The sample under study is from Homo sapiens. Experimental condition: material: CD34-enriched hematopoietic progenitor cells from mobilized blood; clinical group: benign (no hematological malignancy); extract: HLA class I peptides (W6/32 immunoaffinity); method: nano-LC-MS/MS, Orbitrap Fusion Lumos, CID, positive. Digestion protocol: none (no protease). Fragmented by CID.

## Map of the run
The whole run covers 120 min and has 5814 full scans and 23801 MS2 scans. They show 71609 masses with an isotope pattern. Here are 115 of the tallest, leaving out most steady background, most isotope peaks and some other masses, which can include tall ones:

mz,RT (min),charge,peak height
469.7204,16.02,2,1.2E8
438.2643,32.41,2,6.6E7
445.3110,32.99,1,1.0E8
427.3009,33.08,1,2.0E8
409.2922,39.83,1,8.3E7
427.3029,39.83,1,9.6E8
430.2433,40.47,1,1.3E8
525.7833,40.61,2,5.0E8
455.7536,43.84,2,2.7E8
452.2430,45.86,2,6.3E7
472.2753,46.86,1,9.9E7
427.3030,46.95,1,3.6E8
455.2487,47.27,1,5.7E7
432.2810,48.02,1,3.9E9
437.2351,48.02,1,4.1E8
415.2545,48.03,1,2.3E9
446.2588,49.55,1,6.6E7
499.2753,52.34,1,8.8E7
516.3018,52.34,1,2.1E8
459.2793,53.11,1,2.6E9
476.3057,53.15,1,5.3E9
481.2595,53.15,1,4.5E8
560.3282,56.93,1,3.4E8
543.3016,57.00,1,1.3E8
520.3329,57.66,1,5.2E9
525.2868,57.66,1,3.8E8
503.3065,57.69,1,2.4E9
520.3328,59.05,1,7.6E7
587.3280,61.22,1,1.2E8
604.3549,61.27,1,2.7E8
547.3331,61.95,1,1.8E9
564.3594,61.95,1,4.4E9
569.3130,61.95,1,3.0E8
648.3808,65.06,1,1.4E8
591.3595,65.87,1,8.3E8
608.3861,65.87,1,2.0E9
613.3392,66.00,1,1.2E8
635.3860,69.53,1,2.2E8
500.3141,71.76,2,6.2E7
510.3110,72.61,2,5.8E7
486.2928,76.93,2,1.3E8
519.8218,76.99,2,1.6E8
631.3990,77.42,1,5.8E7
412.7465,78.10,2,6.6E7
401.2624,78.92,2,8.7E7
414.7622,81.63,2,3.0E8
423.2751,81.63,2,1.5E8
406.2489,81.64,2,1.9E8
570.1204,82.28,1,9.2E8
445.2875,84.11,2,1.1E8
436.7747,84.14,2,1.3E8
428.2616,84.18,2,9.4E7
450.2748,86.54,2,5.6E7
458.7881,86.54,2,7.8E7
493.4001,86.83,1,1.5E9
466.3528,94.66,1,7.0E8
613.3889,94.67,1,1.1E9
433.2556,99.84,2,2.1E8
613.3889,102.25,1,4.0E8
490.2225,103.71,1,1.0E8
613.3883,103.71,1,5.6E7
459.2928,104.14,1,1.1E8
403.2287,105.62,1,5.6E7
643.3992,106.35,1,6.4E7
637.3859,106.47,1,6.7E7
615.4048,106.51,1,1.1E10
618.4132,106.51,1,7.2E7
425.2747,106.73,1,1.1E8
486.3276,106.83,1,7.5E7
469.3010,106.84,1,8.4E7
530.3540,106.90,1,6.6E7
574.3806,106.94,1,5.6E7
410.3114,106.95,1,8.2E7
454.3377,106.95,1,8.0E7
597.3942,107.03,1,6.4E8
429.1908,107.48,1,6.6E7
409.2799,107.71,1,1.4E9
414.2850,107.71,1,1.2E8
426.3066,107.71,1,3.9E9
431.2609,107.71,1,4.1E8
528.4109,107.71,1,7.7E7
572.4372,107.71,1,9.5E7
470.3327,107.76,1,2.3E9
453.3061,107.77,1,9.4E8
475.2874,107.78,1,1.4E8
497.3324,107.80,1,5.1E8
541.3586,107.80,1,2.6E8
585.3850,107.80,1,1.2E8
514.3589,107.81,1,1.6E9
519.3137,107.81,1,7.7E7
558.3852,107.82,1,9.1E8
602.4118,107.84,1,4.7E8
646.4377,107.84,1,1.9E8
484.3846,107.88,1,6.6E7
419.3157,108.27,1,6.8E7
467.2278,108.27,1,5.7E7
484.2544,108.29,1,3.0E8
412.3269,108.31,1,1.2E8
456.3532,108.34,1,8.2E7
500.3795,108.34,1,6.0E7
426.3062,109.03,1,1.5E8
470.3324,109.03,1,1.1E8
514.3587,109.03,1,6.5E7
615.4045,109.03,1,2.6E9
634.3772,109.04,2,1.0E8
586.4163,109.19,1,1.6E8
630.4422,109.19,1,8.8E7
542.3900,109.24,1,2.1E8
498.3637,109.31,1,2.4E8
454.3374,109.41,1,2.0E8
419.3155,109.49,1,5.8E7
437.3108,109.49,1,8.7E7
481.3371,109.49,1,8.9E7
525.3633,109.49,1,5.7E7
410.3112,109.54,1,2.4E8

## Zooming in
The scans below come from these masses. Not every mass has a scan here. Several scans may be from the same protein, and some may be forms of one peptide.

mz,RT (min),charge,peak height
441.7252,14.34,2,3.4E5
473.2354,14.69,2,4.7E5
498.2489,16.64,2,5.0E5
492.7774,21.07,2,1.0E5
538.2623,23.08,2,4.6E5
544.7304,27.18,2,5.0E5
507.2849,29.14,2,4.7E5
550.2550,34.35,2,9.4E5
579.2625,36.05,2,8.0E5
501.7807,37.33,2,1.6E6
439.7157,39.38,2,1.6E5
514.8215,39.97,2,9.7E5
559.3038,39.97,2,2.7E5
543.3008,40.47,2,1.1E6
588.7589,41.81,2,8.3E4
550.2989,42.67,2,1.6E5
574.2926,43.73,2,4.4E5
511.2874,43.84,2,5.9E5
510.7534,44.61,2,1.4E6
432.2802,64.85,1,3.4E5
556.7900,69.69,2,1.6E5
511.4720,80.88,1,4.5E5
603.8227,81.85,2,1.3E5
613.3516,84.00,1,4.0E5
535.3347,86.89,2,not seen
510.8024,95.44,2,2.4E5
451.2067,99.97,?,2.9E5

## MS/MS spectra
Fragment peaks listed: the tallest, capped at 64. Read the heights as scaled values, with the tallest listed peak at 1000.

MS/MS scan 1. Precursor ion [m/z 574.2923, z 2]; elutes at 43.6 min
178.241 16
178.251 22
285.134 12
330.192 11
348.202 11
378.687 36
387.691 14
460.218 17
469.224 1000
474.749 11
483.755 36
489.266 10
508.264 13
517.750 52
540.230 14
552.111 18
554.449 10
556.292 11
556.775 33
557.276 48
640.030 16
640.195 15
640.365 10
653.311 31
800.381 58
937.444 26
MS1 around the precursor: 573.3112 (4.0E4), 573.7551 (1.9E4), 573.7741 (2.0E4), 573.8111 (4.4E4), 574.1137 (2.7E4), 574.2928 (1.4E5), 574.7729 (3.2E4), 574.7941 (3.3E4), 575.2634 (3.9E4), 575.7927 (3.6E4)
Match: LPHFIKDDY - firm
Protein: DNA-directed RNA polymerase II subunit RPB1 (POLR2A, P24928)
Peaks accounted for: y7 2+ at 469.224, y6 at 800.381, y8 2+ at 517.750, b8 2+ at 483.755, y5 at 653.311, y7 at 937.444, y7-H2O 2+ at 460.218, y4 at 540.230, int HF at 285.134, b8-H2O 2+ at 474.749, b3-H2O at 330.192, b3 at 348.202

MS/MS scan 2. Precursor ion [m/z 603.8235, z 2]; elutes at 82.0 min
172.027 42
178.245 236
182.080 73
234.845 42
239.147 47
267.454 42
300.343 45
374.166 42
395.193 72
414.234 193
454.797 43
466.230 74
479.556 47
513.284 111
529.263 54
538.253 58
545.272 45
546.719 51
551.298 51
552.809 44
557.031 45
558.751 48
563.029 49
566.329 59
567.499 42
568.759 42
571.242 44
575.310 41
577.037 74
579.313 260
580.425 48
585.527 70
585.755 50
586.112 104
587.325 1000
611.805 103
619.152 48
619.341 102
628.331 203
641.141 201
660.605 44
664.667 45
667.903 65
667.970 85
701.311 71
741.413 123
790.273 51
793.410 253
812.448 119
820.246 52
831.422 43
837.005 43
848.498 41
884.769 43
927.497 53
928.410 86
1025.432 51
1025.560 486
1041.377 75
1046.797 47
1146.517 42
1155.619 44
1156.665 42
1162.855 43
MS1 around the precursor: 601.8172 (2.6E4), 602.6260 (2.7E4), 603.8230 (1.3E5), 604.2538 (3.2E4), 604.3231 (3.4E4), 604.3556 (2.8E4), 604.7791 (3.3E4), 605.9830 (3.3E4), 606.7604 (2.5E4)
Match: SAAALDVLANVY - firm
Protein: Transportin-1 (TNPO1, Q92973)
Peaks accounted for: b11 at 1025.560, y5 at 579.313, y7 at 793.410, b7 at 628.331, b5 at 414.234, b8 at 741.413, b9 at 812.448, y4 at 466.230, y1 at 182.080, y3 at 395.193, b6 at 529.263

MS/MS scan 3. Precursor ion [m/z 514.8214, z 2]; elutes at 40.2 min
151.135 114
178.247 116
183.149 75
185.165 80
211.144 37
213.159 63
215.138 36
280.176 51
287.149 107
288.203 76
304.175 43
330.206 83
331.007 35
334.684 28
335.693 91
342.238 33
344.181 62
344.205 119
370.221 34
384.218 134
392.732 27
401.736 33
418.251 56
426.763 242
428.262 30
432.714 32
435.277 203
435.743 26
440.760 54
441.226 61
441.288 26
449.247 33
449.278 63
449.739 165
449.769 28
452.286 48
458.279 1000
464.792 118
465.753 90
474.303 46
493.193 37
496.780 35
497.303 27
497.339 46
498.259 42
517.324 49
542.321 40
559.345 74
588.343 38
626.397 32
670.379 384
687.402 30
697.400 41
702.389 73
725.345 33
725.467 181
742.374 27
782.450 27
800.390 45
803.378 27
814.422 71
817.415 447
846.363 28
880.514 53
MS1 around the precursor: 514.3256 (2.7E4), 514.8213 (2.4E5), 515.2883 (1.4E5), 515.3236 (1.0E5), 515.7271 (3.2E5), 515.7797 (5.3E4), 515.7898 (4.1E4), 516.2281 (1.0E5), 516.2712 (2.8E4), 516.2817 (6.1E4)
Match: FRVRQPIL - firm
Protein: Protein BEX1 (BEX1, Q9HBH7) (or a close relative)
Peaks accounted for: b5-NH3 at 670.379, y6 at 725.467, b6-NH3 2+ at 384.218, b5 2+ at 344.205, b2-NH3 at 287.149, b5-NH3 2+ at 335.693, b4 at 559.345, b7 2+ at 449.278, b7-NH3 2+ at 440.760, b7-NH3 at 880.514, b4 2+ at 280.176, y4-H2O at 452.286, b2 at 304.175, b4-NH3 at 542.321, y3 at 342.238, y5 at 626.397, b5 at 687.402, b6 2+ at 392.732, y7 2+ at 441.288

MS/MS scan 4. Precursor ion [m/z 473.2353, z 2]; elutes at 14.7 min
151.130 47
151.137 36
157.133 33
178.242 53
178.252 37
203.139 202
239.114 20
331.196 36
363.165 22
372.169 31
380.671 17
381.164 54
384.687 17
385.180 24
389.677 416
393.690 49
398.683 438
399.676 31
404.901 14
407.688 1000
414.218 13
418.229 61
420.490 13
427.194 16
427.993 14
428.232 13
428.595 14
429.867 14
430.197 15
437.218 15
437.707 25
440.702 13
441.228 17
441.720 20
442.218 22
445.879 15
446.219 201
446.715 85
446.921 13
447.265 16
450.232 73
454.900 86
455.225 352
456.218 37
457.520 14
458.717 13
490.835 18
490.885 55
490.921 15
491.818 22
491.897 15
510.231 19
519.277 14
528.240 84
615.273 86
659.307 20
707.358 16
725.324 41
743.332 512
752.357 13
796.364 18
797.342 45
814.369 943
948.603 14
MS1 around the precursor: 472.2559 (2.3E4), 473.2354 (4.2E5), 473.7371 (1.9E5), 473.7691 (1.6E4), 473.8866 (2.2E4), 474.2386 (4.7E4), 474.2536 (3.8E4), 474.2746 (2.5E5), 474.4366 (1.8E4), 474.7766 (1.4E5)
Match: THSTTSQAI - firm
Protein: Zinc phosphodiesterase ELAC protein 2 (ELAC2, Q9BQ52)
Peaks accounted for: b8 2+ at 407.688, b8 at 814.369, b7 at 743.332, b8-H2O 2+ at 398.683, y2 at 203.139, b6 at 615.273, b5 at 528.240, y4 at 418.229, b8-NH3 at 797.342, b7-H2O at 725.324, y3 at 331.196, b7 2+ at 372.169, b7-H2O 2+ at 363.165, b2 at 239.114, b5-H2O at 510.231, b8-H2O at 796.364, y7 at 707.358, b4 at 427.194, y5 at 519.277

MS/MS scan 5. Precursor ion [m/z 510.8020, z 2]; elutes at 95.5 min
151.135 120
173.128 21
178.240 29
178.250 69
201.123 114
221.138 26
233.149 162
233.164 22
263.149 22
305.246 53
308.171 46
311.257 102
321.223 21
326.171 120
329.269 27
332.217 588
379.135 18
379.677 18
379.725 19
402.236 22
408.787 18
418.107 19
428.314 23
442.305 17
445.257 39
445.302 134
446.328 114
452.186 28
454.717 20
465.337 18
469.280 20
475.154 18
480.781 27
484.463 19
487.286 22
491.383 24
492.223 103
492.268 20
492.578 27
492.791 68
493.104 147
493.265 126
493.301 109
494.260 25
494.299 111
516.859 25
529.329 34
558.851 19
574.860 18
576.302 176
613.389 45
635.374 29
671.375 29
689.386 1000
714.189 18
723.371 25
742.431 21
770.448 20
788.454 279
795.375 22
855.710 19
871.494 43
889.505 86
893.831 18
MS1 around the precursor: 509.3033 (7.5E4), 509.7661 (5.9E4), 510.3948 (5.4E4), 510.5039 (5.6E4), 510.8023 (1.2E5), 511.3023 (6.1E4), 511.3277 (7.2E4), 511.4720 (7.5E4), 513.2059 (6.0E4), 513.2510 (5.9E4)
Match: IFDSIIVTL - tentative; else IFDSLIVTL - tentative
The I/L forms fit the peaks equally well.
Protein: Sodium channel protein type 9 subunit alpha (SCN9A, Q15858) (or a close relative)
Fragments explained for the leading candidate: b6 at 689.386, y3 at 332.217, b7 at 788.454, b5 at 576.302, y2 at 233.149, y4 at 445.302, int SI at 201.123, b8 at 889.505, b8-H2O at 871.494, b6-H2O at 671.375, a2 at 233.164, int SI-CO at 173.128, y7-H2O at 742.431, b7-H2O at 770.448

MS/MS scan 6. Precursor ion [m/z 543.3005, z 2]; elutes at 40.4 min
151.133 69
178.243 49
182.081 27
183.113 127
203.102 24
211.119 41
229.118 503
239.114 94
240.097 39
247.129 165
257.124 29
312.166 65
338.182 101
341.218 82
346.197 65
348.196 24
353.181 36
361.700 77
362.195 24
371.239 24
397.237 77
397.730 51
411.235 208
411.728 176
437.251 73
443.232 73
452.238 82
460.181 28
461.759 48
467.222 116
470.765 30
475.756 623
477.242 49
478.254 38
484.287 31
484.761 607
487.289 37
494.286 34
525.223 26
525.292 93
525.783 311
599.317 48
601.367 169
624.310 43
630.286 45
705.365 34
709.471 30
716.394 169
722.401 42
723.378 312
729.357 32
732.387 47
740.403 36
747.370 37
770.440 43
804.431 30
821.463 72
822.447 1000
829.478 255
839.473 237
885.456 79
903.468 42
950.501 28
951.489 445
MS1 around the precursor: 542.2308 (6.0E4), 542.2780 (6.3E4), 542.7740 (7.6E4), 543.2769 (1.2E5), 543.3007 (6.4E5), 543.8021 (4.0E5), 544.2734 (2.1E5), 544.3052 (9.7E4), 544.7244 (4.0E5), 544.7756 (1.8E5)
Match: QQIDRVVEV - firm
Protein: Threonylcarbamoyladenosine tRNA methylthiotransferase (CDKAL1, Q5VV42)
Peaks accounted for: b7-NH3 at 822.447, b8-H2O 2+ at 475.756, b8 2+ at 484.761, y2-H2O at 229.118, b8-NH3 at 951.489, b6-NH3 at 723.378, y7 at 829.478, b7 at 839.473, b7-H2O 2+ at 411.235, b7-NH3 2+ at 411.728, y5 at 601.367, y6 at 716.394, y2 at 247.129, b4-H2O at 467.222, b2-H2O at 239.114, b6-H2O 2+ at 361.700, b7-H2O at 821.463, b5-H2O 2+ at 312.166, y3 at 346.197, b5-NH3 at 624.310, b2-NH3 at 240.097, b3-NH3 at 353.181, b6 at 740.403, int IDRV at 484.287, b2 at 257.124, b8-H2O at 950.501, b6-NH3 2+ at 362.195

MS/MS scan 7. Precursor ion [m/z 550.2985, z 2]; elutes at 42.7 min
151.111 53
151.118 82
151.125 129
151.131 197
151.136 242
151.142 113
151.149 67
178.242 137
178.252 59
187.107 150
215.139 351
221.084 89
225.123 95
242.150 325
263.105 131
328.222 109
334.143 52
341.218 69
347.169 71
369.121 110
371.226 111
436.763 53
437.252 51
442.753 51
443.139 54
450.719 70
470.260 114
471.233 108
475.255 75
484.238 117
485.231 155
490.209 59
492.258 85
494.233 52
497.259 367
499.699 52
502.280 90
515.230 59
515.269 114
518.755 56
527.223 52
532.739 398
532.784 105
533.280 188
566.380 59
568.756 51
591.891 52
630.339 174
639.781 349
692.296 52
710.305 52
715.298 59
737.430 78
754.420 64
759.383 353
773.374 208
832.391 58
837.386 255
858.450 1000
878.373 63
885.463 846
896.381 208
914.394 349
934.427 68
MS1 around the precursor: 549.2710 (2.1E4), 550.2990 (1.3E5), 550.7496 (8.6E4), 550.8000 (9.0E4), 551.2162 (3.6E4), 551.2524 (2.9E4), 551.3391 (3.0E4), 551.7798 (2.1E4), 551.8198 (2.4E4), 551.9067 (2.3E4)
Match: LQVEQRMPV - firm
Protein: Mixed lineage kinase domain-like protein (MLKL, Q8NB16)
Peaks accounted for: y7 at 858.450, b7 at 885.463, y6 at 759.383, y2 at 215.139, b2 at 242.150, y5 at 630.339, b4 at 470.260, b2-NH3 at 225.123, y4 at 502.280, b3 at 341.218, b6 at 754.420

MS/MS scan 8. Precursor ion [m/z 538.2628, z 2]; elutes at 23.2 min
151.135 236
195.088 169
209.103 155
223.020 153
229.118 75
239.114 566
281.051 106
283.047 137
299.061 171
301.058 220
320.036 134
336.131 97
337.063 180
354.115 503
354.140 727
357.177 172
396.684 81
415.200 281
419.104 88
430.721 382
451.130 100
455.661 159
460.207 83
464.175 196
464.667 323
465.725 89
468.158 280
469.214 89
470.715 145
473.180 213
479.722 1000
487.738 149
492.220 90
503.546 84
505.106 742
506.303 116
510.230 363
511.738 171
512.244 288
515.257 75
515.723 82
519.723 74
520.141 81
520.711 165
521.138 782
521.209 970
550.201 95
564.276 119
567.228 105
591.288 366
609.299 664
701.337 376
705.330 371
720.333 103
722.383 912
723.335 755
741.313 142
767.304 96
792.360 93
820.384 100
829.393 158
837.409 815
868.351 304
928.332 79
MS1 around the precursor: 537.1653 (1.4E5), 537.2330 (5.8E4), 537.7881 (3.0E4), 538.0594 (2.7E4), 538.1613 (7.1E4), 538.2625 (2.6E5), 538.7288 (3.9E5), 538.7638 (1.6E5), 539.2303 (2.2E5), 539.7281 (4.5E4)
Match: THDPLHQEV - firm
Protein: E3 ubiquitin-protein ligase RNF38 (RNF38, Q9H0F5)
Peaks accounted for: b8 2+ at 479.722, y6 at 722.383, y7 at 837.409, b3 at 354.140, b2 at 239.114, b6 at 701.337, y4 at 512.244, b7 2+ at 415.200, y3-H2O at 357.177, b7 at 829.393, y8 2+ at 487.738, b8-H2O 2+ at 470.715, b5 at 564.276, y7-NH3 at 820.384, b3-H2O at 336.131, y2-H2O at 229.118

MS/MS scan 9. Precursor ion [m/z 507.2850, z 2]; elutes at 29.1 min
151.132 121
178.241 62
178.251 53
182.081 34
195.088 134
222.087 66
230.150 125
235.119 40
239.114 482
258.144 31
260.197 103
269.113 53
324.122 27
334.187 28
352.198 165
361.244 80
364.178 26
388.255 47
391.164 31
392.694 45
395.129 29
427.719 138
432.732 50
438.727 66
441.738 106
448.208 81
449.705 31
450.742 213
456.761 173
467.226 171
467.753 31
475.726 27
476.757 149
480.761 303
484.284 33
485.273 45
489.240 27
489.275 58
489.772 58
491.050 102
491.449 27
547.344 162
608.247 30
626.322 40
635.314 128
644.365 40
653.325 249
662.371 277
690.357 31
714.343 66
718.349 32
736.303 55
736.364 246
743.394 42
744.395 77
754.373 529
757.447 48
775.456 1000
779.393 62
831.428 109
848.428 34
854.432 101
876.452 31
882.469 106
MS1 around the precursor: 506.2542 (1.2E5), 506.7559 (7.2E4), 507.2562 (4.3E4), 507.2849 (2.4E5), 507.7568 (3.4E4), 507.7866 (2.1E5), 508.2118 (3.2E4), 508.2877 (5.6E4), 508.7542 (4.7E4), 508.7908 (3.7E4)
Match: THLDSVTKI - firm
Protein: Lys-63-specific deubiquitinase BRCC36 (BRCC3, P46736)
Peaks accounted for: y7 at 775.456, b7 at 754.373, b2 at 239.114, y6 at 662.371, b6 at 653.325, b7-H2O at 736.364, y8 2+ at 456.761, b4 at 467.226, b3 at 352.198, y5 at 547.344, b6-H2O at 635.314, int TK at 230.150, b8 at 882.469, b8 2+ at 441.738, y2 at 260.197, y3 at 361.244, b8-H2O 2+ at 432.732, y7-H2O at 757.447, y6-H2O at 644.365, b3-H2O at 334.187

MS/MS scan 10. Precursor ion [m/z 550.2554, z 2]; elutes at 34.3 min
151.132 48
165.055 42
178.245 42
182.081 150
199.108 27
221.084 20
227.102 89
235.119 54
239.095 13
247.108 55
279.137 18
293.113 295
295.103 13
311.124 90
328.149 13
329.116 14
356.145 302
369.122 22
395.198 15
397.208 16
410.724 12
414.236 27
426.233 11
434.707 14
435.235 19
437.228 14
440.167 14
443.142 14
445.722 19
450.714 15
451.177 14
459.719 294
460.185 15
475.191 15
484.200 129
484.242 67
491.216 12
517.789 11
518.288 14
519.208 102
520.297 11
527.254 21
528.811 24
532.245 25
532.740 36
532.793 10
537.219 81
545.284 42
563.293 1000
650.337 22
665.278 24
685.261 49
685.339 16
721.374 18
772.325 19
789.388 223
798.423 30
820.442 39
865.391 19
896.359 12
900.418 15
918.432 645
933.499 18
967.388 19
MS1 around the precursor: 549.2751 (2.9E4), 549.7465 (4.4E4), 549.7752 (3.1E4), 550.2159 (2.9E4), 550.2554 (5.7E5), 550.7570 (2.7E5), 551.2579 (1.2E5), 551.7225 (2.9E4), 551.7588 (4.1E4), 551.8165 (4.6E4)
Match: HPSLQPEEY - firm
Protein: Protein OS-9 (OS9, Q13438)
Peaks accounted for: b5 at 563.293, b8 at 918.432, int PEE at 356.145, y2-H2O at 293.113, b8 2+ at 459.719, b7 at 789.388, y1 at 182.081, int QPEE at 484.200, y4-H2O at 519.208, y2 at 311.124, int PE at 227.102, y4 at 537.219, b2 at 235.119, b5-H2O at 545.284, int PE-CO at 199.108, y5 at 665.278, b4 at 435.235, y7 at 865.391, b8-H2O at 900.418, b7 2+ at 395.198, b8-H2O 2+ at 450.714, y3 at 440.167, int PSLQ at 426.233

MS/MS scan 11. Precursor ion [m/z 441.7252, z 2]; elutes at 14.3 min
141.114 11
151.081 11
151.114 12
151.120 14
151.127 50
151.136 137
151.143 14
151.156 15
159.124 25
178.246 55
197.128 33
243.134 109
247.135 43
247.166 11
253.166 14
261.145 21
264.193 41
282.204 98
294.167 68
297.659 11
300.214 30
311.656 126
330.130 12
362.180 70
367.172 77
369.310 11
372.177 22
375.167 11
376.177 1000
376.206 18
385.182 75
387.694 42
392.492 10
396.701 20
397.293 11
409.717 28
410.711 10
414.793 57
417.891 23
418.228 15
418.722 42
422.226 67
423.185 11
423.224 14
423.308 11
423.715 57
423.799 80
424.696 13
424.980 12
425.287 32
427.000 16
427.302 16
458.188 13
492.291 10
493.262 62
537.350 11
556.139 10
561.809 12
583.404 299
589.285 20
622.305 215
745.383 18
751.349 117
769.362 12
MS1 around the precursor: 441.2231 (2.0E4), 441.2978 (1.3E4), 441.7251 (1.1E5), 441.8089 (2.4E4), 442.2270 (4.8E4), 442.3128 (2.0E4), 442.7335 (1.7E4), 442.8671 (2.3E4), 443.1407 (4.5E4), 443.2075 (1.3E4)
Match: HRGAAEEL - firm
Protein: Protein FAM117A (FAM117A, Q9C073)
Peaks accounted for: b7 2+ at 376.177, b6 at 622.305, b6 2+ at 311.656, b7 at 751.349, y2-H2O at 243.134, b7-H2O 2+ at 367.172, b2 at 294.167, b4 at 422.226, b5 at 493.262, b5 2+ at 247.135, y3-H2O at 372.177, y2 at 261.145, y6 at 589.285, y7 at 745.383, int AEE at 330.130

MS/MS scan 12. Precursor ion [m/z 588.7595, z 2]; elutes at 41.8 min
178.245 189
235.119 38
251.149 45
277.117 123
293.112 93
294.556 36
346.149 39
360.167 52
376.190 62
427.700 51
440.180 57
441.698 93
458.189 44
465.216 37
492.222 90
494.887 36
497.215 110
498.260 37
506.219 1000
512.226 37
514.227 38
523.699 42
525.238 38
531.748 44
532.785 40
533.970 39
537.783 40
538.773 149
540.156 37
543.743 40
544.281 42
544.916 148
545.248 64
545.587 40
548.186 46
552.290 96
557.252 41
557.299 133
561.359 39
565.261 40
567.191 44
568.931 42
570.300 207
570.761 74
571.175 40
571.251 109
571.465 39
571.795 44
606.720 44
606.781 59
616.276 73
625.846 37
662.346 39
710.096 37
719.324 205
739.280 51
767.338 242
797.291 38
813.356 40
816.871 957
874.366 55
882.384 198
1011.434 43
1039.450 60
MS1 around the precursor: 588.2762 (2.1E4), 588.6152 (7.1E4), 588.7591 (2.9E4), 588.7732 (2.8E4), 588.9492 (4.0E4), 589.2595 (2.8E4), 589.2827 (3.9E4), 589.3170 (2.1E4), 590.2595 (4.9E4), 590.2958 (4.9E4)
Match: HPEHAFYEF - firm
Protein: Serine/threonine-protein kinase LATS1 (LATS1, O95835) (or a close relative)
Peaks accounted for: b8 2+ at 506.219, b6 at 719.324, b7 at 882.384, y2-H2O at 277.117, b8-H2O 2+ at 497.215, b7 2+ at 441.698, y8 at 1039.450, y3-H2O at 440.180, b6 2+ at 360.167, y3 at 458.189, b8 at 1011.434, y6 at 813.356, b3-H2O at 346.149, b2 at 235.119

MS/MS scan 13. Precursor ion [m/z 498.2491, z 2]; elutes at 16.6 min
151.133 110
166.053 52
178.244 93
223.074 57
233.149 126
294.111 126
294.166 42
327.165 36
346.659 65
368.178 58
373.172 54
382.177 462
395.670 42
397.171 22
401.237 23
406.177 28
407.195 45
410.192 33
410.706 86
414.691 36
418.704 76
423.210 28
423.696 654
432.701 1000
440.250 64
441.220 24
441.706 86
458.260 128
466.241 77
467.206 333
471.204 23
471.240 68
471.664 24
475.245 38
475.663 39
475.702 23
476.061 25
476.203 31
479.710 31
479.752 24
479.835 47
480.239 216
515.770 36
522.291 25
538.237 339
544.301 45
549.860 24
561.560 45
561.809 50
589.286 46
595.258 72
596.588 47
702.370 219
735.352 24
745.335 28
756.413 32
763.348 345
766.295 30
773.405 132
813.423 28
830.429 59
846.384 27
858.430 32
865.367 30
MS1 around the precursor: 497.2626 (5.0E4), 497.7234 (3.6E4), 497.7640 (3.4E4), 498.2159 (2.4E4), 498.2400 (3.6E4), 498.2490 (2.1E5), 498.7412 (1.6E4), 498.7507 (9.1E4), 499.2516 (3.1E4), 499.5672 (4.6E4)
Match: HREDGPATL - firm
Protein: Protein CBFA2T3 (CBFA2T3, O75081)
Peaks accounted for: b8 2+ at 432.701, b8-H2O 2+ at 423.696, b7 2+ at 382.177, b7 at 763.348, b4 at 538.237, y5 at 458.260, y2 at 233.149, b5 at 595.258, b6 2+ at 346.659, y5-H2O at 440.250, b7-H2O 2+ at 373.172, b2 at 294.166, int GPAT at 327.165, y8 at 858.430, b7-H2O at 745.335, b3 at 423.210, b8-H2O at 846.384, a7 at 735.352, y4 at 401.237
Further peaks fit a co-eluting peptide: HHSNLIAGM(+15.99), charge 2, m/z 498.24; its peaks: y1 at 166.053, y2 at 223.074, y3 at 294.111, y4 at 407.195, b4 at 476.203, b5 at 589.286, b6 at 702.370, b7 at 773.405, b8 at 830.429

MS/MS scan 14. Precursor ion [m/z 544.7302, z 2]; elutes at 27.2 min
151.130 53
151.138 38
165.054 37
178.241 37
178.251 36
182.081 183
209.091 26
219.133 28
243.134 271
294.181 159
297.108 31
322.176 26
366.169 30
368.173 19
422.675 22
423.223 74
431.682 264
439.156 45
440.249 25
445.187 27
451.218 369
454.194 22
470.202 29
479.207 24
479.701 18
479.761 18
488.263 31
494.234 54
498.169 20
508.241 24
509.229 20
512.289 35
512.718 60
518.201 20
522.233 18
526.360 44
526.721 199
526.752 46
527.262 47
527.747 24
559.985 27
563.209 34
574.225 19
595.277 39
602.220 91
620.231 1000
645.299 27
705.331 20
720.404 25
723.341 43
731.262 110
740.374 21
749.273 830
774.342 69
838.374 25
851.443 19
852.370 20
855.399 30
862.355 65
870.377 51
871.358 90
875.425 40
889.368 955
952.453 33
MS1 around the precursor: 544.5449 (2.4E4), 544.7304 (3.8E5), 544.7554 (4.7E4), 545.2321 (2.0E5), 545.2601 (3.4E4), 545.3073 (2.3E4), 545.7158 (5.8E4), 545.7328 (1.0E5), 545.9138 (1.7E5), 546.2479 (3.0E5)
Match: EPIEGHEDY - firm
Protein: Ubiquitin domain-containing protein UBFD1 (UBFD1, O14562)
Peaks accounted for: y5 at 620.231, b8-H2O at 889.368, y6 at 749.273, b4-H2O at 451.218, int IE at 243.134, y7 2+ at 431.682, y1 at 182.081, y6-H2O at 731.262, y5-H2O at 602.220, b7-H2O at 774.342, y7 at 862.355, int GHED at 439.156, y4 at 563.209, y2 at 297.108, b6-H2O at 645.299, b8-H2O 2+ at 445.187, b3-H2O at 322.176, b2-H2O at 209.091, b5-H2O at 508.241, b8 2+ at 454.194, y7-H2O 2+ at 422.675

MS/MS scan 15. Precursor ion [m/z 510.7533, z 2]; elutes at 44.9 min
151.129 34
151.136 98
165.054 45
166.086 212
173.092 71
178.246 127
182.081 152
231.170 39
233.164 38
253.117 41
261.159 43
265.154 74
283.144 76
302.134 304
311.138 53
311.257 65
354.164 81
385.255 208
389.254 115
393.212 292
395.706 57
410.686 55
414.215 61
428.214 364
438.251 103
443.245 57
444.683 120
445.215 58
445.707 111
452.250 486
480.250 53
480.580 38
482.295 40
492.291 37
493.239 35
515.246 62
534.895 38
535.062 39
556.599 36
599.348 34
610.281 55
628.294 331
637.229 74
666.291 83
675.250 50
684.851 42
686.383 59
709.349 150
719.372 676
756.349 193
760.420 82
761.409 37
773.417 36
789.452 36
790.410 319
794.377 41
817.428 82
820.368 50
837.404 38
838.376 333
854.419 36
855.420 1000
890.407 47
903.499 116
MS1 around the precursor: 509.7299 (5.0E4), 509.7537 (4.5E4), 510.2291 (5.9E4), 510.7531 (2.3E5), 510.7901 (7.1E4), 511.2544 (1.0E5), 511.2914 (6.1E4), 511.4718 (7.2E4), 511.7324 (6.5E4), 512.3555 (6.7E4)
Match: TAEPTQQVF - firm
Protein: Serine protease 57 (PRSS57, Q6UWY2)
Peaks accounted for: b8 at 855.420, y6 at 719.372, b6 at 628.294, b3 at 302.134, y3 at 393.212, y1 at 166.086, b7 at 756.349, y2 at 265.154, b2 at 173.092, b6-H2O at 610.281, b8-H2O at 837.404

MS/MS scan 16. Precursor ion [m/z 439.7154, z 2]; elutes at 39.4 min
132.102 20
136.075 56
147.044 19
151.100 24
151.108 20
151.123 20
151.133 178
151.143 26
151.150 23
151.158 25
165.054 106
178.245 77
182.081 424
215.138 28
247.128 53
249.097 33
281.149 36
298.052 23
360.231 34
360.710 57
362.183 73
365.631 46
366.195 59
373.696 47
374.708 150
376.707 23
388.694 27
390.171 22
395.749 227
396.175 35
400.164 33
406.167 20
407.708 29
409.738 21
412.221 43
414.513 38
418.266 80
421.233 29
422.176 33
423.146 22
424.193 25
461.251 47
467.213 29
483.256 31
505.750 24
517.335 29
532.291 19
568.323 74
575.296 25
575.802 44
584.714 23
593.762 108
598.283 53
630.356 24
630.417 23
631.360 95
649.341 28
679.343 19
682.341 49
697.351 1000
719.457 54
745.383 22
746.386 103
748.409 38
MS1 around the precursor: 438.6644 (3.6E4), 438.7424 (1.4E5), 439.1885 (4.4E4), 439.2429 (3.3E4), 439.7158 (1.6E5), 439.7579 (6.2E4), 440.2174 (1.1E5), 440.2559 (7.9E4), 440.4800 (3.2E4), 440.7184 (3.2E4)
Match: SPVQADVY - good
Protein: Galectin-related protein (LGALSL, Q3ZCW2)
Peaks accounted for: b7 at 697.351, y1 at 182.081, imm(Y) at 136.075, b6 at 598.283, b4 at 412.221, y2 at 281.149, y3 at 396.175, b5 at 483.256, y4 at 467.213, b7-H2O at 679.343

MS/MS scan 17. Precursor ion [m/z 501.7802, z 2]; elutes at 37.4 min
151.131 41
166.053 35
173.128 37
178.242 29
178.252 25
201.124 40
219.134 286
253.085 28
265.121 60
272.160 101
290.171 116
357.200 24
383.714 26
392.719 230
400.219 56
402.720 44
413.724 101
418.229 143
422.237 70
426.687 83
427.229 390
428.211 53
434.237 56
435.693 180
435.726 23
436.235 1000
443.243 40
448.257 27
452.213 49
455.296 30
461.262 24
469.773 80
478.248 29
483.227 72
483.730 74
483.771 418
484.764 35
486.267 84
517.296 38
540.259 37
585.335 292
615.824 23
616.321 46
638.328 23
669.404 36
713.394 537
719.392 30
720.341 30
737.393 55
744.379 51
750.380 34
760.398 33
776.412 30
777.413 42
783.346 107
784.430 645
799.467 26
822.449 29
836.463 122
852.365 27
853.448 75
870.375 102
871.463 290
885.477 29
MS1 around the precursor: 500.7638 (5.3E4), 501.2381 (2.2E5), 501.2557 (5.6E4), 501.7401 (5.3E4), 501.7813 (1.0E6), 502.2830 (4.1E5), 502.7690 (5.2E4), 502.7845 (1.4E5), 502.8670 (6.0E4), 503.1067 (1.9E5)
Match: RLSEVQASL - firm
Protein: DnaJ homolog subfamily B member 12 (DNAJB12, Q9NXW2)
Peaks accounted for: b8 2+ at 436.235, b7 at 784.430, b6 at 713.394, b8-H2O 2+ at 427.229, b5 at 585.335, b8 at 871.463, y2 at 219.134, b7 2+ at 392.719, y4 at 418.229, y3 at 290.171, y3-H2O at 272.160, b4 at 486.267, b8-H2O at 853.448, y4-H2O at 400.219, int EVQA at 428.211, y2-H2O at 201.124, y5 at 517.296, b7-H2O 2+ at 383.714, b6 2+ at 357.200

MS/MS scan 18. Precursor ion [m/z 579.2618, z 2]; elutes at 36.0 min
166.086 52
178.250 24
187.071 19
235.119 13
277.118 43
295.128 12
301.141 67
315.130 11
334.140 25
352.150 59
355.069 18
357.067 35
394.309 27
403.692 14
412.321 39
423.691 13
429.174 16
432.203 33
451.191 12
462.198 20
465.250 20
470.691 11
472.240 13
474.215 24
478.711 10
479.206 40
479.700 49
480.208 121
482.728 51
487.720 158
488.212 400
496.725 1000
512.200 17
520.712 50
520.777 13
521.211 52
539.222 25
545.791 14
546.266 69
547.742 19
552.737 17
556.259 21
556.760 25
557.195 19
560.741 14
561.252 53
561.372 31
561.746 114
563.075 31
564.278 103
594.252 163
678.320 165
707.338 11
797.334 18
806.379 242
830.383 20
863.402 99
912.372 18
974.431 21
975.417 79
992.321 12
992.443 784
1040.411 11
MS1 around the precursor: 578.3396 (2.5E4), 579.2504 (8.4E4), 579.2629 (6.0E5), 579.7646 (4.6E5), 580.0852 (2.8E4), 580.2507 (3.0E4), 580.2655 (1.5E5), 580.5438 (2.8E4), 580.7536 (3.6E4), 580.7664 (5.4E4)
Match: HPDTLNQGEF - good
Protein: Protein S100-A9 (S100A9, P06702)
Peaks accounted for: b9 2+ at 496.725, b9 at 992.443, b9-NH3 2+ at 488.212, b7 at 806.379, b6 at 678.320, y5 at 594.252, b9-H2O 2+ at 487.720, y4 at 480.208, b5 at 564.278, b8 at 863.402, b9-NH3 at 975.417, b5-H2O at 546.266, y3 at 352.150, y1 at 166.086, y2-H2O at 277.118, b8 2+ at 432.203, y3-H2O at 334.140, b9-H2O at 974.431, y4-H2O at 462.198, int GE at 187.071, int NQGE at 429.174, b7 2+ at 403.692, b2 at 235.119, b8-NH3 2+ at 423.691, b4 at 451.191, y2 at 295.128, y6 at 707.338, int QGE at 315.130

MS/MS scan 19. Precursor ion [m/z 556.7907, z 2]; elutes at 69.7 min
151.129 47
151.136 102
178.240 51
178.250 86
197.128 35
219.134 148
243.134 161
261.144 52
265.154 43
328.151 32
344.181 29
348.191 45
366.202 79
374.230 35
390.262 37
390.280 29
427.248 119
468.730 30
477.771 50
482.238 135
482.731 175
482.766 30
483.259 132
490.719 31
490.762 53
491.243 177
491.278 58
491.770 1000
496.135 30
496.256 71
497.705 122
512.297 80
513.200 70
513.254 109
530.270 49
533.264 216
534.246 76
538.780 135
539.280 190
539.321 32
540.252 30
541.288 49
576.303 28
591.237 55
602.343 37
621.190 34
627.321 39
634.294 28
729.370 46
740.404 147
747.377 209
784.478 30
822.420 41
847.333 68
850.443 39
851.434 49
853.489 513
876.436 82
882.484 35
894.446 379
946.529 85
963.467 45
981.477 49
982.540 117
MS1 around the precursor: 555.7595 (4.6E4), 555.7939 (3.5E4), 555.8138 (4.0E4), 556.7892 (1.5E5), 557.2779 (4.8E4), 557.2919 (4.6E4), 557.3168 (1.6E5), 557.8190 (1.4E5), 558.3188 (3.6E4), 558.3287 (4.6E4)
Match: ERFNSLFSL - firm
Protein: Sister chromatid cohesion protein DCC1 (DSCC1, Q9BVC3)
Peaks accounted for: b7 at 894.446, b6 at 747.377, b8 2+ at 491.243, b8-NH3 2+ at 482.731, y2 at 219.134, b8-H2O 2+ at 482.238, y8-H2O 2+ at 483.259, b7-H2O at 876.436, y3 at 366.202, b8 at 981.477, b6-H2O at 729.370, y3-H2O at 348.191, b8-H2O at 963.467, b5 at 634.294

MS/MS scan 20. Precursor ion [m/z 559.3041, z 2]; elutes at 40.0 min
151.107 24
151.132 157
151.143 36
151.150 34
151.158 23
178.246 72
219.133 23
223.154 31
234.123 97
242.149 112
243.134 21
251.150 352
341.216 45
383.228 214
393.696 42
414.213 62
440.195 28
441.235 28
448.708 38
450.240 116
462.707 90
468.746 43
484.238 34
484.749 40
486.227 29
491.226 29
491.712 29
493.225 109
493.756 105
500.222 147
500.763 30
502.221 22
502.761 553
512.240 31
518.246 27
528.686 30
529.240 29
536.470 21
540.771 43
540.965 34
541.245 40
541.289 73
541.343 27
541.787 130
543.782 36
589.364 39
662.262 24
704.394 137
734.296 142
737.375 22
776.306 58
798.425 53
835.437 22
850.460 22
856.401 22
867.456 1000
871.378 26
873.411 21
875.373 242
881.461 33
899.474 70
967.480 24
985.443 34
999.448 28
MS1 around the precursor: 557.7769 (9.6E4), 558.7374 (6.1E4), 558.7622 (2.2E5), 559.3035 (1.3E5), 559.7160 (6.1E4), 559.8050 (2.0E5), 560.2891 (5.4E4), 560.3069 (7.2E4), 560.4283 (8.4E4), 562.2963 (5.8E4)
Match: IHYDRITSL - firm
Protein: RNA helicase aquarius (AQR, O60306)
Peaks accounted for: y7 at 867.456, y8 2+ at 502.761, b2 at 251.150, y6 at 704.394, b7 2+ at 450.240, b8 2+ at 493.756, b7 at 899.474, b3 at 414.213, b6 at 798.425, b8-H2O 2+ at 484.749, y5 at 589.364, b7-H2O at 881.461, a2 at 223.154, b4 at 529.240, b7-H2O 2+ at 441.235, y2 at 219.133

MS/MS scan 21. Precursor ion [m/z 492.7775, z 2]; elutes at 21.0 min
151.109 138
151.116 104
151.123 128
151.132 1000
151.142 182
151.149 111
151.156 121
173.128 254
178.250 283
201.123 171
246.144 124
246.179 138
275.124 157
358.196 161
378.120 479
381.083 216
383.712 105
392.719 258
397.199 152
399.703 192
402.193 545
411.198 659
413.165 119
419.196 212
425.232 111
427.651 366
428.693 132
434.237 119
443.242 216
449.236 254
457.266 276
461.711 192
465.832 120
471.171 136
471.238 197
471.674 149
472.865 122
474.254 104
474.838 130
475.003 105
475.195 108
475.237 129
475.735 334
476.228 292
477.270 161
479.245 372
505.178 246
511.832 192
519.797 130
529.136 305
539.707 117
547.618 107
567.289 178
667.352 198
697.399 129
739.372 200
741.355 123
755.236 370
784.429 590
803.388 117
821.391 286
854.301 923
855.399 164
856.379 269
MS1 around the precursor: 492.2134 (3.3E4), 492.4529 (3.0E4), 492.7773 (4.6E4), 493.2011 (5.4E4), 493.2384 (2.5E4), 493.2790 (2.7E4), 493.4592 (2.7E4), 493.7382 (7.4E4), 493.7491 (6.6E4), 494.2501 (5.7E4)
Match: SLSNSLHKV - firm
Protein: Tripartite motif-containing protein 59 (TRIM59, Q8IWR1)
Peaks accounted for: y7 at 784.429, b4 at 402.193, y7 2+ at 392.719, a2 at 173.128, b7 at 739.372, b2 at 201.123, y2 at 246.179, y6 at 697.399, b8 2+ at 434.237, b8-H2O 2+ at 425.232, y7-H2O 2+ at 383.712

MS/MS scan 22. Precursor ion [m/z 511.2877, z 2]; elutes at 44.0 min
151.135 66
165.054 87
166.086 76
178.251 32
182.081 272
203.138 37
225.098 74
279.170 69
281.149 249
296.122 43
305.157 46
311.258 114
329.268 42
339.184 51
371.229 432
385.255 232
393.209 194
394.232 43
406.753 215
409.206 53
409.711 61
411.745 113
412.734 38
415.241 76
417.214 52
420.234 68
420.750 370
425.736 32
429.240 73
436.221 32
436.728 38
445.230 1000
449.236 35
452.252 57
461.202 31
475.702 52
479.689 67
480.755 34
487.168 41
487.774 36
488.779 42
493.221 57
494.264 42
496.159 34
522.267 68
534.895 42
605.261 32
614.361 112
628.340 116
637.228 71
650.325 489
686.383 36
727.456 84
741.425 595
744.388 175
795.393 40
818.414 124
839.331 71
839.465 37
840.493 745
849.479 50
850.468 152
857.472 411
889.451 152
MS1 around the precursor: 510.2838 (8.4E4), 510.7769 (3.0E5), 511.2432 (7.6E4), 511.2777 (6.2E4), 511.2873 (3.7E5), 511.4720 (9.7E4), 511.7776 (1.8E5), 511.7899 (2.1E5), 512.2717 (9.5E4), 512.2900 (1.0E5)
Match: TAERGLIVY - firm
Protein: mRNA export factor RAE1 (RAE1, P78406)
Peaks accounted for: b8 at 840.493, b7 at 741.425, b8 2+ at 420.750, y1 at 182.081, y2 at 281.149, b6 at 628.340, b8-H2O 2+ at 411.745, y8-NH3 2+ at 452.252, y7 at 849.479, y3 at 394.232

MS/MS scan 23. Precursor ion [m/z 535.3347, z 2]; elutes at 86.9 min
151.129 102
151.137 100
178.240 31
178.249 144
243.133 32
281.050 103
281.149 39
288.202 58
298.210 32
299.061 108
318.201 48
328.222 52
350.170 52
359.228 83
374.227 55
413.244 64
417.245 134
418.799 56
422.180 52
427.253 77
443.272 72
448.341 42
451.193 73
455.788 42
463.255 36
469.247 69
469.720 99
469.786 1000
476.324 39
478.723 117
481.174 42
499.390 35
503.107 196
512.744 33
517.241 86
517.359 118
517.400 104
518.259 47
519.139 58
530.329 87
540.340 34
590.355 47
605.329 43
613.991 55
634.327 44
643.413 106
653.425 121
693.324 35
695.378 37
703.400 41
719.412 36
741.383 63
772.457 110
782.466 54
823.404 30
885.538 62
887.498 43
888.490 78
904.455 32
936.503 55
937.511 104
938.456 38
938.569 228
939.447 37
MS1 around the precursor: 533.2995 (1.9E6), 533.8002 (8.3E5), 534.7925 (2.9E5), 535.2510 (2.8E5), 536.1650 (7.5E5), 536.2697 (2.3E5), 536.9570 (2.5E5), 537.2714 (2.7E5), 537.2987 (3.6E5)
Match: ALLELLERL - firm
Protein: E3 ubiquitin-protein ligase TRIM23 (TRIM23, P36406)
Peaks accounted for: b8 2+ at 469.786, b8 at 938.569, y3 at 417.245, b6 at 653.425, y6 at 772.457, y5 at 643.413, y4 at 530.329, b4 at 427.253, y7 2+ at 443.272, y7 at 885.538, y2 at 288.202, b7 at 782.466, b5 at 540.340, b3 at 298.210, int LE at 243.133

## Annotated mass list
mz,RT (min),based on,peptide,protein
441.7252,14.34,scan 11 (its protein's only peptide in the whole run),HRGAAEEL,FAM117A (rests on one peptide)
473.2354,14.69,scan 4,THSTTSQAI,ELAC2
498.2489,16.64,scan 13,HREDGPATL,CBFA2T3
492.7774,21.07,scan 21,SLSNSLHKV,TRIM59
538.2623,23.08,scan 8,THDPLHQEV,RNF38
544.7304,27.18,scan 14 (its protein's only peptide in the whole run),EPIEGHEDY,UBFD1 (rests on one peptide)
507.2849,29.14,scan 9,THLDSVTKI,BRCC3
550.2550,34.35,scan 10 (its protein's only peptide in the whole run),HPSLQPEEY,OS9 (rests on one peptide)
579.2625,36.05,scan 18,HPDTLNQGEF,S100A9
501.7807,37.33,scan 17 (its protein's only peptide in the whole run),RLSEVQASL,DNAJB12 (rests on one peptide)
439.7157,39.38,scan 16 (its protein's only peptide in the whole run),SPVQADVY,LGALSL (rests on one peptide)
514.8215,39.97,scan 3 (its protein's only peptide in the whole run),FRVRQPIL,BEX1 (or a close relative) (rests on one peptide)
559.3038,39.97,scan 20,IHYDRITSL,AQR
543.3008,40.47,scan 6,QQIDRVVEV,CDKAL1
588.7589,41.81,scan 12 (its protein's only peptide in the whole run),HPEHAFYEF,LATS1 (or a close relative) (rests on one peptide)
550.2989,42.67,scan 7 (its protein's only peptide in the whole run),LQVEQRMPV,MLKL (rests on one peptide)
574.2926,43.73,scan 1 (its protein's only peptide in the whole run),LPHFIKDDY,POLR2A (rests on one peptide)
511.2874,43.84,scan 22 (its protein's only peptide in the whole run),TAERGLIVY,RAE1 (rests on one peptide)
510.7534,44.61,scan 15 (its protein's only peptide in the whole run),TAEPTQQVF,PRSS57 (rests on one peptide)
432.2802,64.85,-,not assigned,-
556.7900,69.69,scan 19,ERFNSLFSL,DSCC1
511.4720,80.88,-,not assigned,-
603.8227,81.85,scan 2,SAAALDVLANVY,TNPO1
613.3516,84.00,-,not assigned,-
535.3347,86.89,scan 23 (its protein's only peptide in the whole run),ALLELLERL,TRIM23 (rests on one peptide)
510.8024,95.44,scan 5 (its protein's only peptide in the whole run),IFDSIIVTL (I or L uncertain),SCN9A (or a close relative) (rests on one peptide)
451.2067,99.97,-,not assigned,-